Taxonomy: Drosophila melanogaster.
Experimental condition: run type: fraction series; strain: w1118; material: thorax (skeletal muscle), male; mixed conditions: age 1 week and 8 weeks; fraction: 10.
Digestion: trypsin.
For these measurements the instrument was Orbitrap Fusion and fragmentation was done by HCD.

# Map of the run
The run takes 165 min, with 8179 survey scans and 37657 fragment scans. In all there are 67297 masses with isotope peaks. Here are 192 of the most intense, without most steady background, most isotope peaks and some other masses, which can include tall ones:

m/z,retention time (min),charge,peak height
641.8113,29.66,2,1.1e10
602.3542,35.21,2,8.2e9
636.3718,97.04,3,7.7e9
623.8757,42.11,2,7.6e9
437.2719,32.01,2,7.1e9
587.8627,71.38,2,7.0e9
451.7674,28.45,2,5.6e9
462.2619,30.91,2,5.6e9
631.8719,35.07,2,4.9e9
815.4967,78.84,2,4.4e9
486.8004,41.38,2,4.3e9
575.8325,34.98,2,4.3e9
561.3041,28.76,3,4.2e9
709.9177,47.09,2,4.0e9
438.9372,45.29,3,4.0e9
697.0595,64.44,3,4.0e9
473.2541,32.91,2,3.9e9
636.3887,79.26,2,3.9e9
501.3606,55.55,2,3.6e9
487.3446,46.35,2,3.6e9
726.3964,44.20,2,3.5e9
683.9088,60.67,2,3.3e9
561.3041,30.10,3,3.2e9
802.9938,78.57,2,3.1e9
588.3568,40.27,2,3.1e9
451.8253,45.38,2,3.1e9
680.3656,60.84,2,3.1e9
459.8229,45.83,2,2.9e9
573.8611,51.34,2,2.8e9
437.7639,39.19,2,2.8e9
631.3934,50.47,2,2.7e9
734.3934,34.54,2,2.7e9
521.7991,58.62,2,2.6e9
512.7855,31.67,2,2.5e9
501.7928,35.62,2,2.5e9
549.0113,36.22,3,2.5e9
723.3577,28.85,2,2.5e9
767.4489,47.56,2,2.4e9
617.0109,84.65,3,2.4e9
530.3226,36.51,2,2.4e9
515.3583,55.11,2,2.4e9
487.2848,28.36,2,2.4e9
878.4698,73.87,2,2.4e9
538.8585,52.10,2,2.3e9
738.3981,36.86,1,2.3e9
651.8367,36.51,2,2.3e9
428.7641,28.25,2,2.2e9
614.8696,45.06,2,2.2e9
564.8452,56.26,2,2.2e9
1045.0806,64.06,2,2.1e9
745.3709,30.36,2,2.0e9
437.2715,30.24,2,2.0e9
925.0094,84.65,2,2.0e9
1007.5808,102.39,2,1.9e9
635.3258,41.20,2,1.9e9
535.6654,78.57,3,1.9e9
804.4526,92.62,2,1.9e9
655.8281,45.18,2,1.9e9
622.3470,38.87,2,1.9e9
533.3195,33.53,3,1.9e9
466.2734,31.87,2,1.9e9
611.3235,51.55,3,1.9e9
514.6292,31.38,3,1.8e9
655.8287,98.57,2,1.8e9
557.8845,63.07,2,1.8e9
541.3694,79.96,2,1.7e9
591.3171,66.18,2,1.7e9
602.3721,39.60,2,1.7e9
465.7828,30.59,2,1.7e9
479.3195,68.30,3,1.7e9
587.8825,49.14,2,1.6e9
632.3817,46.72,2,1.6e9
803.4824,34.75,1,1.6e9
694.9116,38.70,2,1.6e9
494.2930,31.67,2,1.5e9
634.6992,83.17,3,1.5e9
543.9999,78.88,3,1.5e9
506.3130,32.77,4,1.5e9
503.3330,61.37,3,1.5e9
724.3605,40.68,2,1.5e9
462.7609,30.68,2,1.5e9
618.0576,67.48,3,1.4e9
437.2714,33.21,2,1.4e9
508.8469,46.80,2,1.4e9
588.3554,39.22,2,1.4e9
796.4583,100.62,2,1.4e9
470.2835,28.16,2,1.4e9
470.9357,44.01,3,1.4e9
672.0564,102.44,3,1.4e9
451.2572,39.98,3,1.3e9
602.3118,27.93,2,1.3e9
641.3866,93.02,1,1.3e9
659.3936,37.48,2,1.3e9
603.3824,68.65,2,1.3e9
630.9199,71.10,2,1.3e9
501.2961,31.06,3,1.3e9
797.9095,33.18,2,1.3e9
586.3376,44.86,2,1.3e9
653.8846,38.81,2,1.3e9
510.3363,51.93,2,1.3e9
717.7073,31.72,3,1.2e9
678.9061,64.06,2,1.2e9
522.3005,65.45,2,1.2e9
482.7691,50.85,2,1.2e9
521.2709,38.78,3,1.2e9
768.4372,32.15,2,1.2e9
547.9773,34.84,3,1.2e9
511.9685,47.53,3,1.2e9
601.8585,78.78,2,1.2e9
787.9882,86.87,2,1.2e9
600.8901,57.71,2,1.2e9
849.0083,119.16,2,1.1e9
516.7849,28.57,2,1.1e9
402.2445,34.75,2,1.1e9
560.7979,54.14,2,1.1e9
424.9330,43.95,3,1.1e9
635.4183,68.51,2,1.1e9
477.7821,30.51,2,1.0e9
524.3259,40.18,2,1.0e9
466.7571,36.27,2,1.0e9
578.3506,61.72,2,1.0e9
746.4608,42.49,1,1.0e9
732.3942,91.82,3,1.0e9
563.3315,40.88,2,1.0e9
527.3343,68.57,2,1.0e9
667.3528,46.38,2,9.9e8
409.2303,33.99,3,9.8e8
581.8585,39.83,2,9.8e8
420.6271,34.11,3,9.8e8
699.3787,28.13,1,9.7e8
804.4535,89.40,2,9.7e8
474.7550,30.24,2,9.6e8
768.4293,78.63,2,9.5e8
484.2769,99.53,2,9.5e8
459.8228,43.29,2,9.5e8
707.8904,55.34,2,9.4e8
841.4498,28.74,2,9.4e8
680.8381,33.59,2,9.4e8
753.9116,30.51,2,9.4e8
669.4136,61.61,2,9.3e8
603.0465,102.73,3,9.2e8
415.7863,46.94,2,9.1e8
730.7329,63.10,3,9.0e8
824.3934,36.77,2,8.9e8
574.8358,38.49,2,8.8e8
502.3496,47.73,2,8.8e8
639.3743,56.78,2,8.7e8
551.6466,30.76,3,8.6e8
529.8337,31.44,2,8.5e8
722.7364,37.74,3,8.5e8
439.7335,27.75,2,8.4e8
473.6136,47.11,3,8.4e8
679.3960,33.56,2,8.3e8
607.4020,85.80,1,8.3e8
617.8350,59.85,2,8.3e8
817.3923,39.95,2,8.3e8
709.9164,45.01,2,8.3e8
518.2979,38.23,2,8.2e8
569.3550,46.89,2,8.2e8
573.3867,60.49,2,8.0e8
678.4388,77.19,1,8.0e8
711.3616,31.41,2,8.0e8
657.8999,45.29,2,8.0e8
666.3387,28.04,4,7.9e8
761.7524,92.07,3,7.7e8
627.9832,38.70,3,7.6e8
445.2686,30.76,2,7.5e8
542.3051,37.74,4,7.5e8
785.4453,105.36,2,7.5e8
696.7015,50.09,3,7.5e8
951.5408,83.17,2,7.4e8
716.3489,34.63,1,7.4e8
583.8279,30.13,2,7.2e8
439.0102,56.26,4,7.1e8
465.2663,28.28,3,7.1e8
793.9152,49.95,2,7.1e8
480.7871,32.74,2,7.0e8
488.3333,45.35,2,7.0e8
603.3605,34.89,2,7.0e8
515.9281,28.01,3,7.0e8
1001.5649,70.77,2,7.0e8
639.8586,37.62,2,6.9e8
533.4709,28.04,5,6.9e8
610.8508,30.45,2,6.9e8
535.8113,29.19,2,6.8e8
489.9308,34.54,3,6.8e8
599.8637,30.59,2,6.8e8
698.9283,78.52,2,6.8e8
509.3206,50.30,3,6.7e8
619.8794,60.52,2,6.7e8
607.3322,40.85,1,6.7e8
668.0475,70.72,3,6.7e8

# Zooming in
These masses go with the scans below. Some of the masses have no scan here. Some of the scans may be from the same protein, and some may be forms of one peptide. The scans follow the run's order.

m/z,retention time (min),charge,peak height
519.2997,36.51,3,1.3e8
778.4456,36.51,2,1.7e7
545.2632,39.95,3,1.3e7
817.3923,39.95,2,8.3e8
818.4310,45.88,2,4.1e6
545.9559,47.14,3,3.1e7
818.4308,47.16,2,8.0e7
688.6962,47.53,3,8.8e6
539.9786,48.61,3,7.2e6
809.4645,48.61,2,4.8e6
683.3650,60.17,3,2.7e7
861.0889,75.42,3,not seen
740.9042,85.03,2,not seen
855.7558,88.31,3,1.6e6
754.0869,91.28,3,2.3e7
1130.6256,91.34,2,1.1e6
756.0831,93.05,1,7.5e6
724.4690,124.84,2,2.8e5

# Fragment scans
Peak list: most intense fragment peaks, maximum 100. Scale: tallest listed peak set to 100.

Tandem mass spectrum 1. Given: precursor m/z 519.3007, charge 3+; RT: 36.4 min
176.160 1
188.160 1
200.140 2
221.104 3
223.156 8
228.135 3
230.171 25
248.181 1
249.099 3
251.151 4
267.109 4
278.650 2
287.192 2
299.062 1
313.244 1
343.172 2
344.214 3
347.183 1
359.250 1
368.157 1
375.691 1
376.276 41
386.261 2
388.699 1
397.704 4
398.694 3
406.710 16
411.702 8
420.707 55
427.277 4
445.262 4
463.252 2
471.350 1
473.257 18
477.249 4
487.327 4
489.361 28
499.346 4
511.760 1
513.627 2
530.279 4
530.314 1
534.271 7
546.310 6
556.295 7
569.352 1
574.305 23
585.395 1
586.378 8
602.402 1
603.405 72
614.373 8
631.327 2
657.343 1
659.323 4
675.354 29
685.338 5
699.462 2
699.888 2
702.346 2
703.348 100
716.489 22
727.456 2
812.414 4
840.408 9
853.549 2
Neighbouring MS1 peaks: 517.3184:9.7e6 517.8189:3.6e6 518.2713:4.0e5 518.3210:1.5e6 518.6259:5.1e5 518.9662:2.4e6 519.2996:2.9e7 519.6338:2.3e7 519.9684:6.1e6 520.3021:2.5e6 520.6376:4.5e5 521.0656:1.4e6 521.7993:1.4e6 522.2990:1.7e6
ID: [TMT6plex]-GGETEHINLK[TMT6plex]
Reliability: 99%
Close rivals: none
Fragment assignments: {"b5": 703.348, "y3": 603.405, "b6 2+": 420.707, "y1": 376.276, "a5": 675.354, "y2": 489.361, "cleaved tag": 230.171, "b4": 574.305, "y4": 716.489, "b3": 473.257, "b6": 840.408, "y3-NH3": 586.378, "b6-H2O 2+": 411.702, "int(HI-CO)": 223.156, "b8 2+": 534.271, "b4-H2O": 556.295, "a4": 546.310, "b5-H2O": 685.338, "a6": 812.414, "a3": 445.262, "int(EH)": 267.109, "y5 2+": 427.277, "int(HI)": 251.151, "b7 2+": 477.249, "int(EH-H2O)": 249.099, "int(IN)": 228.135, "b2": 344.214, "precursor-NH3 3+": 513.627, "y4-NH3": 699.462, "int(IN-CO)": 200.140, "b1": 287.192, "y5": 853.549, "y3-H2O": 585.395, "y2-H2O": 471.350, "int(TEH)": 368.157, "y1-NH3": 359.250}

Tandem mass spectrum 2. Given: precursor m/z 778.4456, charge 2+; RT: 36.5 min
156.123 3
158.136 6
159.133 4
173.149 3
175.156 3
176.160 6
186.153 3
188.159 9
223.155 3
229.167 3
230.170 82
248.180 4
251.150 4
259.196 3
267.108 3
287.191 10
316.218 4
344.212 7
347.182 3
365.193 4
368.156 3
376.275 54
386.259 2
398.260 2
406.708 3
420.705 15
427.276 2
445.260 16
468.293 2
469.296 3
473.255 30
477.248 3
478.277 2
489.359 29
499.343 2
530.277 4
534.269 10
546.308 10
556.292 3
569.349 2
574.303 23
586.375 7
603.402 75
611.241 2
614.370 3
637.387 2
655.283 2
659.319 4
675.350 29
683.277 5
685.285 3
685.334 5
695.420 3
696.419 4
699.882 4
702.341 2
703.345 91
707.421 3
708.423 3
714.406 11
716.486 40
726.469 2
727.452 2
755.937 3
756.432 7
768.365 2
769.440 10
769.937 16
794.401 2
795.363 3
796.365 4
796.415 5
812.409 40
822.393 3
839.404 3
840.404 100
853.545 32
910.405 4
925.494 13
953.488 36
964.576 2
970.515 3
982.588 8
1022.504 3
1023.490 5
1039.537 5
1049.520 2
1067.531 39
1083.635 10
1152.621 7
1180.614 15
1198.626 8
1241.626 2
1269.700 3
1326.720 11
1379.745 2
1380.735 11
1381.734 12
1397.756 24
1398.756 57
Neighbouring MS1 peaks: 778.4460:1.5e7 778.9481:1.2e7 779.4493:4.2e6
The same neutral mass as scan 1, at another charge and at about the same time. The peaks in common include scan 1's b7 2+, b8 2+, y1, y2, y3, y4, y5 and y5 2+.
ID: [TMT6plex]-GGETEHINLK[TMT6plex]
Reliability: 99%
Close rivals: none
Fragment assignments: {"b6": 840.404, "b5": 703.345, "cleaved tag": 230.170, "y3": 603.402, "y1": 376.275, "a6": 812.409, "y4": 716.486, "b8": 1067.531, "b7": 953.488, "y5": 853.545, "b3": 473.255, "a5": 675.350, "y2": 489.359, "b4": 574.303, "a3": 445.260, "precursor-NH3 2+": 769.937, "b9": 1180.614, "b6 2+": 420.705, "a7": 925.494, "a4": 546.308, "precursor-H2O 2+": 769.440, "b1": 287.191, "b8 2+": 534.269, "y7": 1083.635, "y6": 982.588, "y3-NH3": 586.375, "b2": 344.212, "a9": 1152.621, "a8": 1039.537, "b5-H2O": 685.334, "int(HIN)": 365.193, "int(HI)": 251.150, "a2": 316.218, "a1": 259.196, "int(TEH)": 368.156, "b6-H2O": 822.393, "y9": 1269.700, "int(EH)": 267.108, "b7 2+": 477.248, "b4-H2O": 556.292, "int(HI-CO)": 223.155, "int(HINL)": 478.277, "y6-H2O": 964.576, "y5 2+": 427.276, "b8-H2O": 1049.520}

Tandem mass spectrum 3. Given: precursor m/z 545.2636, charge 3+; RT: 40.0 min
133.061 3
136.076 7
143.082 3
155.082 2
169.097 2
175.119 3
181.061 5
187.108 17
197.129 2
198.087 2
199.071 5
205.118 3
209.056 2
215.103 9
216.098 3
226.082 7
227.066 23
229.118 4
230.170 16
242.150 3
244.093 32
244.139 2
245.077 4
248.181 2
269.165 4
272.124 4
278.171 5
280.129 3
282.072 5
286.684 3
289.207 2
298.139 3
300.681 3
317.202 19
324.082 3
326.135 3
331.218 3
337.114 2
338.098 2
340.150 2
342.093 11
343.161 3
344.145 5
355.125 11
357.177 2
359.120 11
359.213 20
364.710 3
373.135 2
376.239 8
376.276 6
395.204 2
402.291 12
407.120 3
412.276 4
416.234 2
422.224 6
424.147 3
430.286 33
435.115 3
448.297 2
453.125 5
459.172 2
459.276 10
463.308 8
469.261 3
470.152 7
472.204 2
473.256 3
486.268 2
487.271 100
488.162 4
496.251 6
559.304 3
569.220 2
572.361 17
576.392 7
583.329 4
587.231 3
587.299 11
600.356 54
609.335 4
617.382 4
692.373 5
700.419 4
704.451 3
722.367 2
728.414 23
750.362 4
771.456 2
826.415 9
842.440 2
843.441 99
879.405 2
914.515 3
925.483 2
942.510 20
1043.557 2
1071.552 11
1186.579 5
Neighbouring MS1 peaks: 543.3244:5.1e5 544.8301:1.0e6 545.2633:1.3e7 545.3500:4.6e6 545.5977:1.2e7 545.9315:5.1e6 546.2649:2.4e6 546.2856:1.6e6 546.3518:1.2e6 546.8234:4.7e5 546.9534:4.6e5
ID: [TMT6plex]-EQIQDVEDQDVS
Reliability: 99%
Close rivals: none
Fragment assignments: {"b2": 487.271, "b5": 843.441, "b3": 600.356, "int(QD)": 244.093, "b4": 728.414, "int(ED-H2O)": 227.066, "b1": 359.213, "b6": 942.510, "y2-H2O": 187.108, "a3": 572.361, "cleaved tag": 230.170, "b7": 1071.552, "int(DQD)": 359.120, "int(EDQ-H2O)": 355.125, "a2": 459.276, "int(DV)": 215.103, "b5-NH3": 826.415, "b8": 1186.579, "int(DVE)": 344.145, "int(EDQD)": 488.162, "int(VE)": 229.118, "int(ED)": 245.077, "b3-NH3": 583.329, "a4": 700.419, "a6": 914.515, "b2-H2O": 469.261, "int(DVE-H2O)": 326.135, "a1": 331.218, "int(QDV)": 343.161, "y2": 205.118, "int(QI)": 242.150, "int(QD-CO)": 216.098, "int(IQD)": 357.177, "b6-NH3": 925.483, "int(EDQ)": 373.135, "a7": 1043.557, "int(DVED)": 459.172, "int(QDVE)": 472.204}
Probably mixed in: [TMT6plex]-DAGNYEM[Oxidation]ITGYR/3 at m/z 545.59, with y1 175.119, y3 395.204, b2 416.234, b3 473.256, y4 496.251, b4 587.299, y5 609.335, b5 750.362, b6 879.405

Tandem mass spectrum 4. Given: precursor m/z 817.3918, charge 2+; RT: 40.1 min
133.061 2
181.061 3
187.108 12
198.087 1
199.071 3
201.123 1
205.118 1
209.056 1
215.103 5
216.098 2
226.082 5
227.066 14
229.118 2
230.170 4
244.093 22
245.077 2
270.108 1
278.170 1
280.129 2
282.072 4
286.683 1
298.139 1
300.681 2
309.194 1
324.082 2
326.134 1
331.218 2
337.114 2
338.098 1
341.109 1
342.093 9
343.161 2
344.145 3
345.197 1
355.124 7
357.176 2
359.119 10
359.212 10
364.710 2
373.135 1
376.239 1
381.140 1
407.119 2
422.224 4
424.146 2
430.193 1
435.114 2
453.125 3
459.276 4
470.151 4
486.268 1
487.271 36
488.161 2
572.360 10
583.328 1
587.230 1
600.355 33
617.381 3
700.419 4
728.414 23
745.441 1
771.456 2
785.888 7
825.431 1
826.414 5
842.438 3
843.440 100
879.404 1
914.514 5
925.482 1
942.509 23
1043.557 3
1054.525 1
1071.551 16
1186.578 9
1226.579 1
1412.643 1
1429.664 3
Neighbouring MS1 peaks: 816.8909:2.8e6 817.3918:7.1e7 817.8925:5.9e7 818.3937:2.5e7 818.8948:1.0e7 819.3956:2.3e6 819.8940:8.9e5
The same neutral mass as scan 3, in a different charge state and at about the same time. Shared peaks include that scan's b2, b3, b4, b5, b6, b7, b8 and y2.
ID: [TMT6plex]-EQIQDVEDQDVS
Reliability: 99%
Close rivals: none
Fragment assignments: {"b5": 843.440, "b2": 487.271, "b3": 600.355, "b6": 942.509, "b4": 728.414, "int(QD)": 244.093, "b7": 1071.551, "int(ED-H2O)": 227.066, "y2-H2O": 187.108, "int(DQD)": 359.119, "b1": 359.212, "a3": 572.360, "b8": 1186.578, "int(EDQ-H2O)": 355.124, "int(DV)": 215.103, "a6": 914.514, "b5-NH3": 826.414, "cleaved tag": 230.170, "a4": 700.419, "a2": 459.276, "b10": 1429.664, "a7": 1043.557, "int(DVE)": 344.145, "int(EDQD)": 488.161, "int(ED)": 245.077, "a1": 331.218, "int(QDV)": 343.161, "int(VE)": 229.118, "int(QD-CO)": 216.098, "int(IQD)": 357.176, "y2": 205.118, "int(DVE-H2O)": 326.134, "b6-NH3": 925.482, "b3-NH3": 583.328, "b10-NH3": 1412.643, "int(EDQ)": 373.135, "y4-H2O": 430.193, "b7-NH3": 1054.525, "b5-H2O": 825.431, "int(VE-CO)": 201.123}

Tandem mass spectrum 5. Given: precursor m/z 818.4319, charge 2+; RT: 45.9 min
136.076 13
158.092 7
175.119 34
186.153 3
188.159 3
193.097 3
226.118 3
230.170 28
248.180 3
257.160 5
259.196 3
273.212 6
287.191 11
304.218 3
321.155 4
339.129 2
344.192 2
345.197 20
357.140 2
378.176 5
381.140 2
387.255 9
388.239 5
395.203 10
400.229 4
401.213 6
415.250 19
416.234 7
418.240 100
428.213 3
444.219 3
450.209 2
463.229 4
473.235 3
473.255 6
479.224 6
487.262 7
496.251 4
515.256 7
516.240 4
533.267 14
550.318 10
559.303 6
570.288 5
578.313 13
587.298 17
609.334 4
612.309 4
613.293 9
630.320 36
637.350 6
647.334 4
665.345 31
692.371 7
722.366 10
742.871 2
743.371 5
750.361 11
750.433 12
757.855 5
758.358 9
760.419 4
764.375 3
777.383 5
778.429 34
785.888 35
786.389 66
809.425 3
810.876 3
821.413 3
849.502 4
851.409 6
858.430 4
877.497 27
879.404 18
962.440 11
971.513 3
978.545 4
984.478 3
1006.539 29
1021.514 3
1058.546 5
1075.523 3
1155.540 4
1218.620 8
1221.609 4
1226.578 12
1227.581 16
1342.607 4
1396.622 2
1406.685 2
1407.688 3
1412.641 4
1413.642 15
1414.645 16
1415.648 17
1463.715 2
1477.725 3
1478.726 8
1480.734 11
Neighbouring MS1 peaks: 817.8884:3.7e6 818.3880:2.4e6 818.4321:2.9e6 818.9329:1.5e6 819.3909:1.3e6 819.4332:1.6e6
ID: [TMT6plex]-GQYSLVEPDGSVR
Reliability: 99%
Close rivals: none
Fragment assignments: {"y4": 418.240, "y6": 630.320, "b5": 778.429, "y1": 175.119, "b4": 665.345, "b7": 1006.539, "cleaved tag": 230.170, "b6": 877.497, "b2": 415.250, "y5": 533.267, "imm(Y)": 136.076, "b3": 578.313, "a5": 750.433, "b1": 287.191, "a3": 550.318, "y6-NH3": 613.293, "a2": 387.255, "b9": 1218.620, "y1-NH3": 158.092, "y5-H2O": 515.256, "y4-NH3": 401.213, "a4": 637.350, "y10": 1058.546, "y2-NH3": 257.160, "a6": 849.502, "b5-H2O": 760.419, "a7": 978.545, "b4-H2O": 647.334, "y11": 1221.609, "y6-H2O": 612.309, "y5-NH3": 516.240, "y4-H2O": 400.229, "y8": 858.430, "y9": 971.513, "a1": 259.196, "precursor-H2O 2+": 809.425, "y3-NH3": 344.192, "int(PDGS)": 357.140}
Probably mixed in: [TMT6plex]-DAGNYEM[Oxidation]ITGYR/2 at m/z 817.89, with y3 395.203, b2 416.234, b3 473.255, y4 496.251, b4 587.298, y5 609.334, b5 750.361, b6 879.404

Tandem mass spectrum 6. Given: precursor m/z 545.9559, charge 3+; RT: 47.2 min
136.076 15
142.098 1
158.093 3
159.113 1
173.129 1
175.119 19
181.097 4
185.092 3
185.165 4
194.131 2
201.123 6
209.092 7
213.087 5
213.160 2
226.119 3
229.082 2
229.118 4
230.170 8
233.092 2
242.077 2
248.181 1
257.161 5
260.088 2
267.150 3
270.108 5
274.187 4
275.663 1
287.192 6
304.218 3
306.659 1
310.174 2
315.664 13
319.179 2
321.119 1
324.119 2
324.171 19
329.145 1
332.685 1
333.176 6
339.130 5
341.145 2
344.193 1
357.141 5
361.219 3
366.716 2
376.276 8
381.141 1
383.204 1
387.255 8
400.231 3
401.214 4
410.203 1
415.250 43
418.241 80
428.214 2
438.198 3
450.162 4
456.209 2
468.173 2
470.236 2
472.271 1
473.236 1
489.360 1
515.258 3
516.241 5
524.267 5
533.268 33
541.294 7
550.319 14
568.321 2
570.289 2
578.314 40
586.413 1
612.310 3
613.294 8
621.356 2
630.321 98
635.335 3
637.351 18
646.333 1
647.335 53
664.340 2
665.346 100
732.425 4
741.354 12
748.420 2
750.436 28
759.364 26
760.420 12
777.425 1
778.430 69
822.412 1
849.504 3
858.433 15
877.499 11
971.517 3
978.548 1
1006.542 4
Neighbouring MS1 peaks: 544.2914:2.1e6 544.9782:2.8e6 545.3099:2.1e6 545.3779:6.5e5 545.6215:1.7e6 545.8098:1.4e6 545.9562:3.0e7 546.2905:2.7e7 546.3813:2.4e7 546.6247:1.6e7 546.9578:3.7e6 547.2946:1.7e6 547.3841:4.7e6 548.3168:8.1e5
Same neutral mass as scan 5, in a different charge state. The peaks in common include scan 5's b6, b7, y1, y4, y5, y6, y8 and y9.
ID: [TMT6plex]-GQYSLVEPDGSVR
Reliability: 99%
Close rivals: none
Fragment assignments: {"b4": 665.346, "y6": 630.321, "y4": 418.241, "b5": 778.430, "b4-H2O": 647.335, "b2": 415.250, "b3": 578.314, "y5": 533.268, "a5": 750.436, "y7": 759.364, "y1": 175.119, "a4": 637.351, "y8": 858.433, "imm(Y)": 136.076, "a3": 550.319, "y6 2+": 315.664, "b5-H2O": 760.420, "y7-H2O": 741.354, "b6": 877.499, "cleaved tag": 230.170, "y6-NH3": 613.294, "a2": 387.255, "b1": 287.192, "int(SL)": 201.123, "int(PDGS)": 357.141, "int(PD)": 213.087, "y2-NH3": 257.161, "y5-NH3": 516.241, "int(PDG)": 270.108, "y2": 274.187, "int(VE)": 229.118, "y4-NH3": 401.214, "int(LV-CO)": 185.165, "b7": 1006.542, "y3": 361.219, "y1-NH3": 158.093, "y4-H2O": 400.231, "y5-H2O": 515.258, "int(PD-CO)": 185.092, "a6": 849.504, "y6-H2O": 612.310, "y9": 971.517, "int(DGS)": 260.088, "int(DGS-H2O)": 242.077, "int(PDGSV)": 456.209, "int(LV)": 213.160, "int(SL-CO)": 173.129, "y3-NH3": 344.193, "y6-H2O 2+": 306.659, "a7": 978.548}

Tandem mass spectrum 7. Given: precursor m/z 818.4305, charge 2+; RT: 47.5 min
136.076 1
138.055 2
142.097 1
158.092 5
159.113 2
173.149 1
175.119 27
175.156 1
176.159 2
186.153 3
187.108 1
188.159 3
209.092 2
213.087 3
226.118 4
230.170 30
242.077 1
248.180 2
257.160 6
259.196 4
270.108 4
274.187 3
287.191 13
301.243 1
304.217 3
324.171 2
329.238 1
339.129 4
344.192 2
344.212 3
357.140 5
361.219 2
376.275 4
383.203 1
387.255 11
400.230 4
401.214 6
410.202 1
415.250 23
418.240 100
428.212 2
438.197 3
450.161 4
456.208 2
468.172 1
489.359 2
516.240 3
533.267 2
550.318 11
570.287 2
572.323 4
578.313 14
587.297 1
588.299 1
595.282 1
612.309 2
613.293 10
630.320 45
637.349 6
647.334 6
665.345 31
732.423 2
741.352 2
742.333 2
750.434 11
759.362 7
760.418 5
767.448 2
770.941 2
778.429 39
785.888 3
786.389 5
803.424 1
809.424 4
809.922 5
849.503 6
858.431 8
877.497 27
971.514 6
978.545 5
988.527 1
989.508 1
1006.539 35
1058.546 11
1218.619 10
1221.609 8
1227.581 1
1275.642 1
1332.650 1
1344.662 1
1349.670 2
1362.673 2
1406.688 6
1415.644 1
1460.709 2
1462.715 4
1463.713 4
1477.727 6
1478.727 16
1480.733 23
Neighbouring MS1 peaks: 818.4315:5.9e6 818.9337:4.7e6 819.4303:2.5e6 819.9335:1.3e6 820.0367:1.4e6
The same neutral mass as scan 6, at another charge and at about the same time. The peaks in common include scan 6's y2, y3, y4, y5, y6, y7, y8 and y9.
ID: [TMT6plex]-GQYSLVEPDGSVR
Reliability: 99%
Close rivals: none
Fragment assignments: {"y4": 418.240, "y6": 630.320, "b5": 778.429, "b7": 1006.539, "b4": 665.345, "cleaved tag": 230.170, "b6": 877.497, "y1": 175.119, "b2": 415.250, "b3": 578.313, "b1": 287.191, "a3": 550.318, "a2": 387.255, "a5": 750.434, "y10": 1058.546, "b9": 1218.619, "y6-NH3": 613.293, "y11": 1221.609, "y8": 858.431, "y7": 759.362, "a4": 637.349, "b4-H2O": 647.334, "a6": 849.503, "y2-NH3": 257.160, "y4-NH3": 401.214, "y9": 971.514, "y1-NH3": 158.092, "a7": 978.545, "int(PDGS)": 357.140, "b5-H2O": 760.418, "precursor-NH3 2+": 809.922, "int(PDG)": 270.108, "y4-H2O": 400.230, "precursor-H2O 2+": 809.424, "a1": 259.196, "y2": 274.187, "int(PD)": 213.087, "y5-NH3": 516.240, "y12": 1349.670, "b11": 1362.673, "int(PDGSV)": 456.208, "y3-NH3": 344.192, "y3": 361.219, "y7-H2O": 741.352, "y6-H2O": 612.309, "y7-NH3": 742.333, "int(SV-CO)": 159.113, "y5": 533.267, "imm(Y)": 136.076, "b11-H2O": 1344.662, "y12-NH3": 1332.650, "int(SV)": 187.108, "b7-H2O": 988.527, "b7-NH3": 989.508, "b10": 1275.642}

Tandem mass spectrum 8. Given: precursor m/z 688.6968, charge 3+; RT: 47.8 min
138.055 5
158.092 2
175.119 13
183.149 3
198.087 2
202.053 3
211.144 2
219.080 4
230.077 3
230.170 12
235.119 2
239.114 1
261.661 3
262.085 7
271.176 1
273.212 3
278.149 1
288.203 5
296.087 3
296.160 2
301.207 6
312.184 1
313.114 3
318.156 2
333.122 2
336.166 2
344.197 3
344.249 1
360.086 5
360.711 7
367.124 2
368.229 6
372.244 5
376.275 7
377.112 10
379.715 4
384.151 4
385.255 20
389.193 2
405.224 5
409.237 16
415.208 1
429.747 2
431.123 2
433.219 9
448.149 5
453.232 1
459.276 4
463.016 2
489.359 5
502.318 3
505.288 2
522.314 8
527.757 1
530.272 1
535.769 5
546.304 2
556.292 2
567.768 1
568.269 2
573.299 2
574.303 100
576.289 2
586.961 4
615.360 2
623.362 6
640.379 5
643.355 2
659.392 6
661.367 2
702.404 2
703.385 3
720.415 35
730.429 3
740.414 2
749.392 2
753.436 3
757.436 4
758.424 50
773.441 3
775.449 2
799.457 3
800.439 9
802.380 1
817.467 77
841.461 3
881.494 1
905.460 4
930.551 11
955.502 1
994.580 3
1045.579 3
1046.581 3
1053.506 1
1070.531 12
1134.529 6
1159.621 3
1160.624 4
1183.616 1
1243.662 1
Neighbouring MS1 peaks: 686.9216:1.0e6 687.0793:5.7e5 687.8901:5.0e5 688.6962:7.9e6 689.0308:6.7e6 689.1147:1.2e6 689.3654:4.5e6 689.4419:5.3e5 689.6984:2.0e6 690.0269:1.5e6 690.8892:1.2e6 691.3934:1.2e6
ID: [TMT6plex]-AASDIAM[Oxidation]NDLPPTHPIR
Reliability: 99%
Close rivals: none
Fragment assignments: {"b4": 574.303, "y7": 817.467, "b6": 758.424, "y6": 720.415, "y3": 385.255, "y7 2+": 409.237, "y1": 175.119, "b9-CH4SO": 1070.531, "cleaved tag": 230.170, "y8": 930.551, "int(M[Oxidation]ND)": 377.112, "y7-NH3": 800.439, "int(PPTH)": 433.219, "y4": 522.314, "int(M[Oxidation]N)": 262.085, "y6 2+": 360.711, "y5": 623.362, "y3-NH3": 368.229, "b9": 1134.529, "b1": 301.207, "b2": 372.244, "y2": 288.203, "int(AM[Oxidation]ND)": 448.149, "int(AM[Oxidation])": 219.080, "b3": 459.276, "b7": 905.460, "y10 isotope": 1160.624, "b7-CH4SO": 841.461, "y10": 1159.621, "y9 isotope": 1046.581, "int(LP-CO)": 183.149, "a6": 730.429, "y9": 1045.579, "int(ND)": 230.077, "y4 2+": 261.661, "y7-H2O": 799.457, "y6-NH3": 703.385, "a1": 273.212, "int(PPT)": 296.160, "int(PPTHPI)": 643.355, "int(LP)": 211.144, "b4-H2O": 556.292, "y4-NH3": 505.288, "int(PTH-H2O)": 318.156, "a4": 546.304, "int(PTH)": 336.166, "b6-H2O": 740.414, "int(AM[Oxidation]N)": 333.122, "y6-H2O": 702.404, "int(HP)": 235.119, "y1-NH3": 158.092, "int(TH)": 239.114, "b10-CH4SO": 1183.616, "int(PPTHP)": 530.272, "y5 2+": 312.184, "y2-NH3": 271.176, "int(PPT-H2O)": 278.149, "a2": 344.249, "b8-CH4SO": 955.502}

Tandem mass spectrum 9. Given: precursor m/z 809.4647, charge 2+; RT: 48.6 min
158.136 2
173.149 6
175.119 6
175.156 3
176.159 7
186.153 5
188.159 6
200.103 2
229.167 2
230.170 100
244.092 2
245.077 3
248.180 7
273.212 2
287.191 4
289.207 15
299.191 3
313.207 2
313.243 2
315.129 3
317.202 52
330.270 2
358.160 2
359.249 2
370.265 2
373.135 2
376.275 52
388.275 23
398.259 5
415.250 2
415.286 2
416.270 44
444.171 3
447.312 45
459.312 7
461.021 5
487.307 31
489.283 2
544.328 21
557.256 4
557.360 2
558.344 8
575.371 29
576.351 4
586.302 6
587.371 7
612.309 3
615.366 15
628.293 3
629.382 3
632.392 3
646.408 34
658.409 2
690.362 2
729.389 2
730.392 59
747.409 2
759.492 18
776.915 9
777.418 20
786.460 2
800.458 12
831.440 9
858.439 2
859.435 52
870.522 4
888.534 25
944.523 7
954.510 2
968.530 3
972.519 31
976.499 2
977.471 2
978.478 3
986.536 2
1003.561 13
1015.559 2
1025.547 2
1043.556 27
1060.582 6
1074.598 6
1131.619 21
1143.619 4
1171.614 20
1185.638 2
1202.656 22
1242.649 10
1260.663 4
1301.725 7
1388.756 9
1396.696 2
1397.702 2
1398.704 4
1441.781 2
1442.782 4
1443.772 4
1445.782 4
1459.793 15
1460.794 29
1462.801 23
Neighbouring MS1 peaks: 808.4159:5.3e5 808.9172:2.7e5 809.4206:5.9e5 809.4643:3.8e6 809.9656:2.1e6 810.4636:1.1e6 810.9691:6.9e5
ID: [TMT6plex]-SVAGADELAQAK[TMT6plex]
Reliability: 99%
Close rivals: none
Fragment assignments: {"cleaved tag": 230.170, "b6": 730.392, "b7": 859.435, "y1": 376.275, "b1": 317.202, "y2": 447.312, "b2": 416.270, "y4": 646.408, "b8": 972.519, "b3": 487.307, "y3": 575.371, "b9": 1043.556, "y6": 888.534, "a2": 388.275, "y10": 1202.656, "b4": 544.328, "y9": 1131.619, "b10": 1171.614, "y5": 759.492, "a1": 289.207, "b5": 615.366, "y7": 1003.561, "precursor-H2O 2+": 800.458, "b11": 1242.649, "a7": 831.440, "y3-NH3": 558.344, "y11": 1301.725, "a5": 587.371, "a3": 459.312, "a8": 944.523, "y8": 1074.598, "b2-H2O": 398.259, "y6-H2O": 870.522, "a10": 1143.619, "int(DE)": 245.077, "y4-NH3": 629.382, "int(AGAD)": 315.129, "int(AQ)": 200.103, "b8-H2O": 954.510, "b9-H2O": 1025.547, "a9": 1015.559, "y7-NH3": 986.536, "int(GADE)": 373.135, "y3-H2O": 557.360, "int(DEL)": 358.160, "int(GAD)": 244.092, "y10-NH3": 1185.638, "y1-NH3": 359.249}

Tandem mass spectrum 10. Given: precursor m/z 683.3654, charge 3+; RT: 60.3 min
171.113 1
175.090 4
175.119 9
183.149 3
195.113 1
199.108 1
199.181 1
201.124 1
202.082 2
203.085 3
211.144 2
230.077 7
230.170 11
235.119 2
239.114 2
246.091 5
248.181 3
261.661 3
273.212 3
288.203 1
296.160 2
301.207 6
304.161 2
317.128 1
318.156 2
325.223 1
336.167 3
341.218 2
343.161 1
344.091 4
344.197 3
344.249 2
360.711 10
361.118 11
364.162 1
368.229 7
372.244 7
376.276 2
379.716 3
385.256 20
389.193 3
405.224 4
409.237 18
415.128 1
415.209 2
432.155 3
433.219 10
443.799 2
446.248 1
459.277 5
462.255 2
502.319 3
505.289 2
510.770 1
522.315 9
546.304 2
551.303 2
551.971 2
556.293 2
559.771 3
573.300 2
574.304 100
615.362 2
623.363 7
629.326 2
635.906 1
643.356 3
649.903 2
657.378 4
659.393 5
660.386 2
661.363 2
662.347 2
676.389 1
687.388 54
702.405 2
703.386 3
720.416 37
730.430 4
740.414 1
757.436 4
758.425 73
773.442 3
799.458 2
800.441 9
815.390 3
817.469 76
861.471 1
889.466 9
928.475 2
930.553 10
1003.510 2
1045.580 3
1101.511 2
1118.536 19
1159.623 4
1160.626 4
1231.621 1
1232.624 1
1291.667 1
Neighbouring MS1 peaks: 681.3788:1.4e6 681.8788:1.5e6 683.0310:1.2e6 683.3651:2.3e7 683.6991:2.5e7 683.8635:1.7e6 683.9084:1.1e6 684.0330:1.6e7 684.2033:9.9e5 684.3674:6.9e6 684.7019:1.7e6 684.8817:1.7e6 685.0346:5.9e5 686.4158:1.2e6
Against scan 8, the neutral mass is about 15.99 Da lighter. Shared peaks include that scan's y5, y6, y6 2+, y7, y7 2+, y8, y9 and y10. Moved by the same mass: scan 8's b7 to 889.466, b9 to 1118.536.
ID: [TMT6plex]-AASDIAMNDLPPTHPIR
Reliability: 99%
Close rivals: none
Fragment assignments: {"b4": 574.304, "y7": 817.469, "b6": 758.425, "b5": 687.388, "y6": 720.416, "y3": 385.256, "b9": 1118.536, "y7 2+": 409.237, "cleaved tag": 230.170, "int(MND)": 361.118, "int(PPTH)": 433.219, "y6 2+": 360.711, "y8": 930.553, "b7": 889.466, "y1": 175.119, "y7-NH3": 800.441, "y4": 522.315, "int(ND)": 230.077, "y5": 623.363, "y3-NH3": 368.229, "b2": 372.244, "b1": 301.207, "int(MN)": 246.091, "a5": 659.393, "b3": 459.277, "a6": 730.430, "int(AM-CO)": 175.090, "y10 isotope": 1160.626, "y10": 1159.623, "y4 2+": 261.661, "y9": 1045.580, "int(AMND)": 432.155, "int(LP-CO)": 183.149, "int(AM)": 203.085, "int(PTH)": 336.167, "y6-NH3": 703.386, "int(PPTHPI)": 643.356, "a1": 273.212, "int(LP)": 211.144, "int(HP)": 235.119, "int(PTH-H2O)": 318.156, "int(PPT)": 296.160, "y7-H2O": 799.458, "b8": 1003.510, "b16-H2O 2+": 928.475, "b9-NH3": 1101.511, "int(ND-CO)": 202.082, "y4-NH3": 505.289, "y6-H2O": 702.405, "int(PTHPI)": 546.304, "a2": 344.249, "int(TH)": 239.114, "b4-H2O": 556.293, "int(AMN)": 317.128, "a7": 861.471, "b10 isotope": 1232.624, "b6-H2O": 740.414, "y2": 288.203, "b10": 1231.621, "int(PT-CO)": 171.113, "int(PT)": 199.108, "int(NDL)": 343.161, "int(PP)": 195.113}

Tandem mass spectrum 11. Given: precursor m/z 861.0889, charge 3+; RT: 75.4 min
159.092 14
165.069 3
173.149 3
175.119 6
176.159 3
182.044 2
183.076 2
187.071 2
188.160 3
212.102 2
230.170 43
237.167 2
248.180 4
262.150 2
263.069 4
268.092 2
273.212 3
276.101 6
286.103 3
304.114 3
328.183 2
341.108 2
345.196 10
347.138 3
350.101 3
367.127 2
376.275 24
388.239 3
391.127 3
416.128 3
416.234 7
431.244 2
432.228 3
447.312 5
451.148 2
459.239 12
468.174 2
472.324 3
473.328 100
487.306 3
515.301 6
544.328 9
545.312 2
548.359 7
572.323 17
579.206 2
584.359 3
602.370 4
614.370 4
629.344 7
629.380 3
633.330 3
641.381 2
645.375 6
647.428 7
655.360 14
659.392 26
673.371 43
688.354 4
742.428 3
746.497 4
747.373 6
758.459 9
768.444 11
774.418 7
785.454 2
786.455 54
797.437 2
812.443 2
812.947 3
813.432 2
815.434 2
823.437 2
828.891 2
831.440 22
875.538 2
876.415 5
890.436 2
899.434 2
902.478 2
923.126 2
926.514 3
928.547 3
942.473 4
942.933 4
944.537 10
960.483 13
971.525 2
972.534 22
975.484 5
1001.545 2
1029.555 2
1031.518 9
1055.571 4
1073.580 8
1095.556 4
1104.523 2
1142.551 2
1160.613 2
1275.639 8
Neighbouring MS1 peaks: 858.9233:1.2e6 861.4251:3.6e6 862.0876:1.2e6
ID: [TMT6plex]-DNLTLWTSDM[Oxidation]QAEGDGEPK[TMT6plex]
Reliability: 99%
Close rivals: none
Fragment assignments: {"y2": 473.328, "b5": 786.455, "cleaved tag": 230.170, "b4": 673.371, "y4": 659.392, "y1": 376.275, "y6": 831.440, "b6": 972.534, "b3": 572.323, "b4-H2O": 655.360, "imm(W)": 159.092, "y7": 960.483, "b2": 459.239, "b5-H2O": 768.444, "a6": 944.537, "b1": 345.196, "a3": 544.328, "a5": 758.459, "y8": 1031.518, "b9": 1275.639, "b7": 1073.580, "y5": 774.418, "a4": 645.375, "int(M[Oxidation]Q)": 276.101, "y3": 602.370, "b7-H2O": 1055.571, "y7-H2O": 942.473, "int(DM[Oxidation])": 263.069, "int(SDM[Oxidation])": 350.101, "int(DM[Oxidation]Q)": 391.127, "int(TSD-H2O)": 286.103, "int(M[Oxidation]QA)": 347.138, "int(TSD)": 304.114, "y3-H2O": 584.359, "y2 2+": 237.167, "y4-H2O": 641.381, "y9-NH3": 1142.551, "int(TSDM[Oxidation])": 451.148, "b8": 1160.613, "a2": 431.244, "int(EG)": 187.071, "y6-H2O": 813.432}

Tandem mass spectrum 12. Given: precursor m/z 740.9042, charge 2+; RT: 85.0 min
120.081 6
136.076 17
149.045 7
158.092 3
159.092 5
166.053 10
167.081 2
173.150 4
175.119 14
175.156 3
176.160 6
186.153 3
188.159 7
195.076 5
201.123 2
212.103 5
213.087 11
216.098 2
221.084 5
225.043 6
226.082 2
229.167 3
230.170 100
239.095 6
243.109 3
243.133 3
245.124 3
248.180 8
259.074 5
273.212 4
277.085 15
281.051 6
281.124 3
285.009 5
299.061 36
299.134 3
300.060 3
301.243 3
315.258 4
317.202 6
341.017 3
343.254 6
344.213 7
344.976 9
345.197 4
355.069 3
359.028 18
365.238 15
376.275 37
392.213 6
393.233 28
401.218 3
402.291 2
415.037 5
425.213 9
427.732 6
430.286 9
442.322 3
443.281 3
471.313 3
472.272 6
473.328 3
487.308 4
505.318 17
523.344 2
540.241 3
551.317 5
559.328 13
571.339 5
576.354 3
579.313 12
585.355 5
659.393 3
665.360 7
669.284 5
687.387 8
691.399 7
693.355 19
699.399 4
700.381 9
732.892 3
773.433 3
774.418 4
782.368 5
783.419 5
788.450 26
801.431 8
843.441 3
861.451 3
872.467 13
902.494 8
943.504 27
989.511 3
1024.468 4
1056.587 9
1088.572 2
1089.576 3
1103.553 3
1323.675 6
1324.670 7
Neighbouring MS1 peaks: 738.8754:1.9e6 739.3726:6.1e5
ID: [TMT6plex]-YWNPWEK[TMT6plex]
Reliability: 99%
Close rivals: none
Fragment assignments: {"cleaved tag": 230.170, "y1": 376.275, "b1": 393.233, "y4": 788.450, "b3": 693.355, "imm(Y)": 136.076, "y2": 505.318, "a1": 365.238, "b2": 579.313, "y5": 902.494, "y3": 691.399, "a3": 665.360, "a2": 551.317, "imm(W)": 159.092, "y2-H2O": 487.308, "y6 isotope": 1089.576, "y6": 1088.572}

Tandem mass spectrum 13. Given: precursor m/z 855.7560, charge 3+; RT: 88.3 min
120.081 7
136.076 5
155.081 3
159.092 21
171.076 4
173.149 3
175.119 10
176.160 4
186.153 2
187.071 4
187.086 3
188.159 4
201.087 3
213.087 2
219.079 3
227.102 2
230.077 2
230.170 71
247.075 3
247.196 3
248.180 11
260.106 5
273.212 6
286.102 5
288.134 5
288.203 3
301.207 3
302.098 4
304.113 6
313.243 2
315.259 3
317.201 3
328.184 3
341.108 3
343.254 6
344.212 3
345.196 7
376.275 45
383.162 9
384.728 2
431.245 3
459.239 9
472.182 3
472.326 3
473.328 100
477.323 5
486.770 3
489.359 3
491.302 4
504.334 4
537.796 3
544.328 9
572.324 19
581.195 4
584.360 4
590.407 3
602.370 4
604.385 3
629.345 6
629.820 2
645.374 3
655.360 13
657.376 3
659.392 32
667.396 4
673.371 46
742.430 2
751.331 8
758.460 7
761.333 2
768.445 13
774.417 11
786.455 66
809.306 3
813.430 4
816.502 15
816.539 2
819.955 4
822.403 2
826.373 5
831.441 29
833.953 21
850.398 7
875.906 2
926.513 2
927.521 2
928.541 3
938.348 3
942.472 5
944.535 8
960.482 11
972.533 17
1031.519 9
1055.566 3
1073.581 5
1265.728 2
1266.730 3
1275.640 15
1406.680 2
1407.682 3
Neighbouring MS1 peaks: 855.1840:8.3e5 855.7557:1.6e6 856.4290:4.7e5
Compared with scan 11, the neutral mass is about 16.00 Da lighter. Recurring here: scan 11's y1, y2, y3, y4, y5, y6, y7 and y8.
ID: [TMT6plex]-DNLTLWTSDMQAEGDGEPK[TMT6plex]
Reliability: 99%
Close rivals: none
Fragment assignments: {"y2": 473.328, "cleaved tag": 230.170, "b5": 786.455, "b4": 673.371, "y1": 376.275, "y4": 659.392, "y6": 831.441, "imm(W)": 159.092, "b3": 572.324, "b6": 972.533, "b9": 1275.640, "b4-H2O": 655.360, "b5-H2O": 768.445, "y7": 960.482, "y5": 774.417, "b2": 459.239, "a3": 544.328, "y8": 1031.519, "a6": 944.535, "b1": 345.196, "a5": 758.460, "int(TSD)": 304.113, "int(MQ)": 260.106, "y7-H2O": 942.472, "int(TSD-H2O)": 286.102, "b7": 1073.581, "int(WT)": 288.134, "y3": 602.370, "y3-H2O": 584.360, "y6-H2O": 813.430, "int(EG)": 187.071, "int(EGD)": 302.098, "int(AE)": 201.087, "a1": 317.201, "b7-H2O": 1055.566, "a2": 431.245, "b10 isotope": 1407.682, "int(DM-CO)": 219.079, "a4": 645.374, "int(DM)": 247.075, "b10": 1406.680, "int(EP)": 227.102, "int(GDG)": 230.077}

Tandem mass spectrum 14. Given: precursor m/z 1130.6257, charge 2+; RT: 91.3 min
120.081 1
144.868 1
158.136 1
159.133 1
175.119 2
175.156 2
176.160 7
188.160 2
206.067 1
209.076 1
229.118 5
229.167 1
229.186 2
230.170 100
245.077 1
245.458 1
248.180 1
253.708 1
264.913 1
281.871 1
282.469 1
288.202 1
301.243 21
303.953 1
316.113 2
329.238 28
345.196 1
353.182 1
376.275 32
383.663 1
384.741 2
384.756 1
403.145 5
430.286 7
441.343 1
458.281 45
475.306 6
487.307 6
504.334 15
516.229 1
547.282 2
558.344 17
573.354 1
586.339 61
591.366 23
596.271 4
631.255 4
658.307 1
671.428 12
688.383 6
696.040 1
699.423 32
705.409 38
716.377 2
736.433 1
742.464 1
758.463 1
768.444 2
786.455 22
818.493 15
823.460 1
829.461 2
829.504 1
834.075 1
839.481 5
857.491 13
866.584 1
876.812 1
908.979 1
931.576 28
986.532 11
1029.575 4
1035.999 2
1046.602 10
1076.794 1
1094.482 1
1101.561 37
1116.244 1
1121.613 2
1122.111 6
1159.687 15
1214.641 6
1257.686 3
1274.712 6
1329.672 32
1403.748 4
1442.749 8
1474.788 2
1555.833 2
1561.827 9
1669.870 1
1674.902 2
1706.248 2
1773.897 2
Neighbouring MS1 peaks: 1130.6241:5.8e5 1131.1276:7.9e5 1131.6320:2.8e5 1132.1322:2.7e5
ID: [TMT6plex]-VEQISAEDIDLINSQK[TMT6plex]
Reliability: 99%
Close rivals: none
Fragment assignments: {"cleaved tag": 230.170, "b3": 586.339, "b2": 458.281, "y4": 705.409, "b8": 1101.561, "b4": 699.423, "y1": 376.275, "b10": 1329.672, "b1": 329.238, "y6": 931.576, "y3": 591.366, "b5": 786.455, "a1": 301.243, "a3": 558.344, "y2": 504.334, "y5": 818.493, "y8": 1159.687, "b6": 857.491, "a4": 671.428, "b7": 986.532, "y7": 1046.602, "y12": 1561.827, "b11": 1442.749, "a2": 430.286, "precursor-NH3 2+": 1122.111, "y9": 1274.712, "y4-NH3": 688.383, "y2-NH3": 487.307, "b9": 1214.641, "int(SAED)": 403.145, "int(DI)": 229.118, "b6-H2O": 839.481, "y10": 1403.748, "y7-NH3": 1029.575, "y9-NH3": 1257.686, "int(AED)": 316.113, "precursor-H2O 2+": 1121.613, "y13": 1674.902, "b5-H2O": 768.444, "y11": 1474.788, "b12": 1555.833, "b13": 1669.870, "y3-H2O": 573.354, "a5": 758.463, "int(ED)": 245.077}

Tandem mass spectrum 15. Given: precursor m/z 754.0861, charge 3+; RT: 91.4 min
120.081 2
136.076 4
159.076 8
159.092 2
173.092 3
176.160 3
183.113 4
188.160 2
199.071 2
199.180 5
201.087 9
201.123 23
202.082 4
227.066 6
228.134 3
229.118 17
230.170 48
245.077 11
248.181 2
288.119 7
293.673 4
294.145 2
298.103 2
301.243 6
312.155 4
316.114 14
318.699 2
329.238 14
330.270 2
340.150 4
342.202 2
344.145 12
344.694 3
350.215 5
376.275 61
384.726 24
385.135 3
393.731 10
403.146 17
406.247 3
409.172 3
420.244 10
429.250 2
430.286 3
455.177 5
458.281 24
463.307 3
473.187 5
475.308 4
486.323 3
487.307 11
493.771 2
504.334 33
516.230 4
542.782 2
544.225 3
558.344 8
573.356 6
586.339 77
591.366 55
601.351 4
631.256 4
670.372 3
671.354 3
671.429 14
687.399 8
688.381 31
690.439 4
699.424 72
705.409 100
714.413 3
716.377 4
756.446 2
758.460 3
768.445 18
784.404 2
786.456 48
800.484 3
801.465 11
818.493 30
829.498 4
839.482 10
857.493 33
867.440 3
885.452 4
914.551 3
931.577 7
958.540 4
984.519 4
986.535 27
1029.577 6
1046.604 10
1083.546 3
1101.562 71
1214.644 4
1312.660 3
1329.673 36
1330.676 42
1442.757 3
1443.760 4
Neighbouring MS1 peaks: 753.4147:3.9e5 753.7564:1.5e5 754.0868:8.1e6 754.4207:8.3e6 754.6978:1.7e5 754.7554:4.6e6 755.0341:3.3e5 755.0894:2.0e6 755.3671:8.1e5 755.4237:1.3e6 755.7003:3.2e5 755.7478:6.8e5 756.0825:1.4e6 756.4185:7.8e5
The same neutral mass as scan 14, in a different charge state and at about the same time. The peaks in common include that scan's b11, y1, y2, y3, y4, y5, y6 and y7.
ID: [TMT6plex]-VEQISAEDIDLINSQK[TMT6plex]
Reliability: 99%
Close rivals: none
Fragment assignments: {"y4": 705.409, "b3": 586.339, "b4": 699.424, "b8": 1101.562, "y1": 376.275, "y3": 591.366, "b5": 786.456, "cleaved tag": 230.170, "b10 isotope": 1330.676, "b10": 1329.673, "y2": 504.334, "b6": 857.493, "y4-NH3": 688.381, "y5": 818.493, "b7": 986.535, "b2": 458.281, "int(IS)": 201.123, "b5-H2O": 768.445, "int(DI)": 229.118, "int(SAED)": 403.146, "b1": 329.238, "int(AED)": 316.114, "a4": 671.429, "int(DID)": 344.145, "int(ED)": 245.077, "y2-NH3": 487.307, "y5-NH3": 801.465, "y7": 1046.604, "b6-H2O": 839.482, "int(AE)": 201.087, "int(SA)": 159.076, "y4-H2O": 687.399, "a3": 558.344, "y6": 931.577, "int(SAE)": 288.119, "a1": 301.243, "y7-NH3": 1029.577, "y3-H2O": 573.356, "int(ED-H2O)": 227.066, "int(EDID)": 473.187, "a6": 829.498, "b11 isotope": 1443.760, "int(NS)": 202.082, "int(IS-H2O)": 183.113, "b9": 1214.644, "a7": 958.540, "b11": 1442.757, "b8-H2O": 1083.546, "y2-H2O": 486.323, "int(IN)": 228.134, "a2": 430.286, "a5": 758.460, "y6-NH3": 914.551, "int(AE-CO)": 173.092, "y5-H2O": 800.484, "y4-NH3 2+": 344.694, "int(IDL)": 342.202, "int(AED-H2O)": 298.103}

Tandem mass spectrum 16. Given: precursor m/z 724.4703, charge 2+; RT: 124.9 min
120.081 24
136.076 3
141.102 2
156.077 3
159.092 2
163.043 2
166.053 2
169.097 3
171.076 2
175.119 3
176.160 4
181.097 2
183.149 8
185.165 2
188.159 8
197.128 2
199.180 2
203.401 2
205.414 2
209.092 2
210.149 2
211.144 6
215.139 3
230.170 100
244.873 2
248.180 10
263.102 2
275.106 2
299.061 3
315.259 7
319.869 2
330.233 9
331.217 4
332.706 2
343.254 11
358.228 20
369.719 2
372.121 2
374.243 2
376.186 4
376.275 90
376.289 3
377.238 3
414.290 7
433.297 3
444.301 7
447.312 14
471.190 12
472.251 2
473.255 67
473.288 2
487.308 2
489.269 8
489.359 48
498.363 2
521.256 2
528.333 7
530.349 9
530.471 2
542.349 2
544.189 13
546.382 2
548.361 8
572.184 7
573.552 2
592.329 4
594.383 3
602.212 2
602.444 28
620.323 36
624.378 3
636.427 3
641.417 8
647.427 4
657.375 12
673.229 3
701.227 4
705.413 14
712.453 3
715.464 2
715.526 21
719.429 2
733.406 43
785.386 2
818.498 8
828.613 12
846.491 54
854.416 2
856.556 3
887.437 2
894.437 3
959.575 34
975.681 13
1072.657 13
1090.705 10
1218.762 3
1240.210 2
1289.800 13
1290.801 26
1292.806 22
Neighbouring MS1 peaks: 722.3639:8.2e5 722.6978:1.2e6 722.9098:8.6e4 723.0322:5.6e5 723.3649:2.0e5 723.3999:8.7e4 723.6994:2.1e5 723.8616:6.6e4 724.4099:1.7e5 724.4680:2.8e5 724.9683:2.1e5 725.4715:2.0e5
ID: [TMT6plex]-QDFLLLIK[TMT6plex]
Reliability: 99%
Close rivals: none
Fragment assignments: {"cleaved tag": 230.170, "y1": 376.275, "b2": 473.255, "b5": 846.491, "y2": 489.359, "b4": 733.406, "b3": 620.323, "b6": 959.575, "y3": 602.444, "imm(F)": 120.081, "y4": 715.526, "b1": 358.228, "a4": 705.413, "y6": 975.681, "b7": 1072.657, "y5": 828.613, "y7": 1090.705, "a1": 330.233, "int(DFLL)": 489.269, "a5": 818.498, "int(DFL)": 376.186, "a3": 592.329, "int(FLL)": 374.243, "int(DF)": 263.102, "precursor-H2O 2+": 715.464}

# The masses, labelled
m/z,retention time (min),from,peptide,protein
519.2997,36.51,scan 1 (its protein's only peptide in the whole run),[TMT6plex]-GGETEHINLK[TMT6plex],Sumo (rests on one peptide)
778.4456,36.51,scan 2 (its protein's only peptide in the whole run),[TMT6plex]-GGETEHINLK[TMT6plex],Sumo (rests on one peptide)
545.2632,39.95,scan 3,[TMT6plex]-EQIQDVEDQDVS,14-3-3epsilon
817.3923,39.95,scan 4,[TMT6plex]-EQIQDVEDQDVS,14-3-3epsilon
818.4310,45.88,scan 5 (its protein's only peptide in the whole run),[TMT6plex]-GQYSLVEPDGSVR,GEO11286p1 (Q5U126) (rests on one peptide)
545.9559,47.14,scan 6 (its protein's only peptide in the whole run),[TMT6plex]-GQYSLVEPDGSVR,GEO11286p1 (Q5U126) (rests on one peptide)
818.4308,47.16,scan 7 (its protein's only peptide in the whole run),[TMT6plex]-GQYSLVEPDGSVR,GEO11286p1 (Q5U126) (rests on one peptide)
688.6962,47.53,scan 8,[TMT6plex]-AASDIAM[Oxidation]NDLPPTHPIR,14-3-3epsilon
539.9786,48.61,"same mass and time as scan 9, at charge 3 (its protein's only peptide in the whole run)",[TMT6plex]-SVAGADELAQAK[TMT6plex],LD24381p1 (N0A2N3) (rests on one peptide)
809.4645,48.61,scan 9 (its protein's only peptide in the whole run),[TMT6plex]-SVAGADELAQAK[TMT6plex],LD24381p1 (N0A2N3) (rests on one peptide)
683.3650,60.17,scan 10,[TMT6plex]-AASDIAMNDLPPTHPIR,14-3-3epsilon
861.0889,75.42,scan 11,[TMT6plex]-DNLTLWTSDM[Oxidation]QAEGDGEPK[TMT6plex],a variant or close relative of 14-3-3epsilon
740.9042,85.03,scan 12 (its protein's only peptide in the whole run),[TMT6plex]-YWNPWEK[TMT6plex],CG18508 (rests on one peptide)
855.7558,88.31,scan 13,[TMT6plex]-DNLTLWTSDMQAEGDGEPK[TMT6plex],a variant or close relative of 14-3-3epsilon
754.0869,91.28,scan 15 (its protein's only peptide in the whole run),[TMT6plex]-VEQISAEDIDLINSQK[TMT6plex],Ssrp (rests on one peptide)
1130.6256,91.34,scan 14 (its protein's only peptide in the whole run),[TMT6plex]-VEQISAEDIDLINSQK[TMT6plex],Ssrp (rests on one peptide)
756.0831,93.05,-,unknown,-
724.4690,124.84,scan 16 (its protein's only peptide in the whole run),[TMT6plex]-QDFLLLIK[TMT6plex],Vlet (rests on one peptide)

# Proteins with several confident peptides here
- Scans 3, 4, 8, 10, 11 and 13: 3 peptides of 14-3-3 protein epsilon (14-3-3epsilon, P92177) or of its close relatives.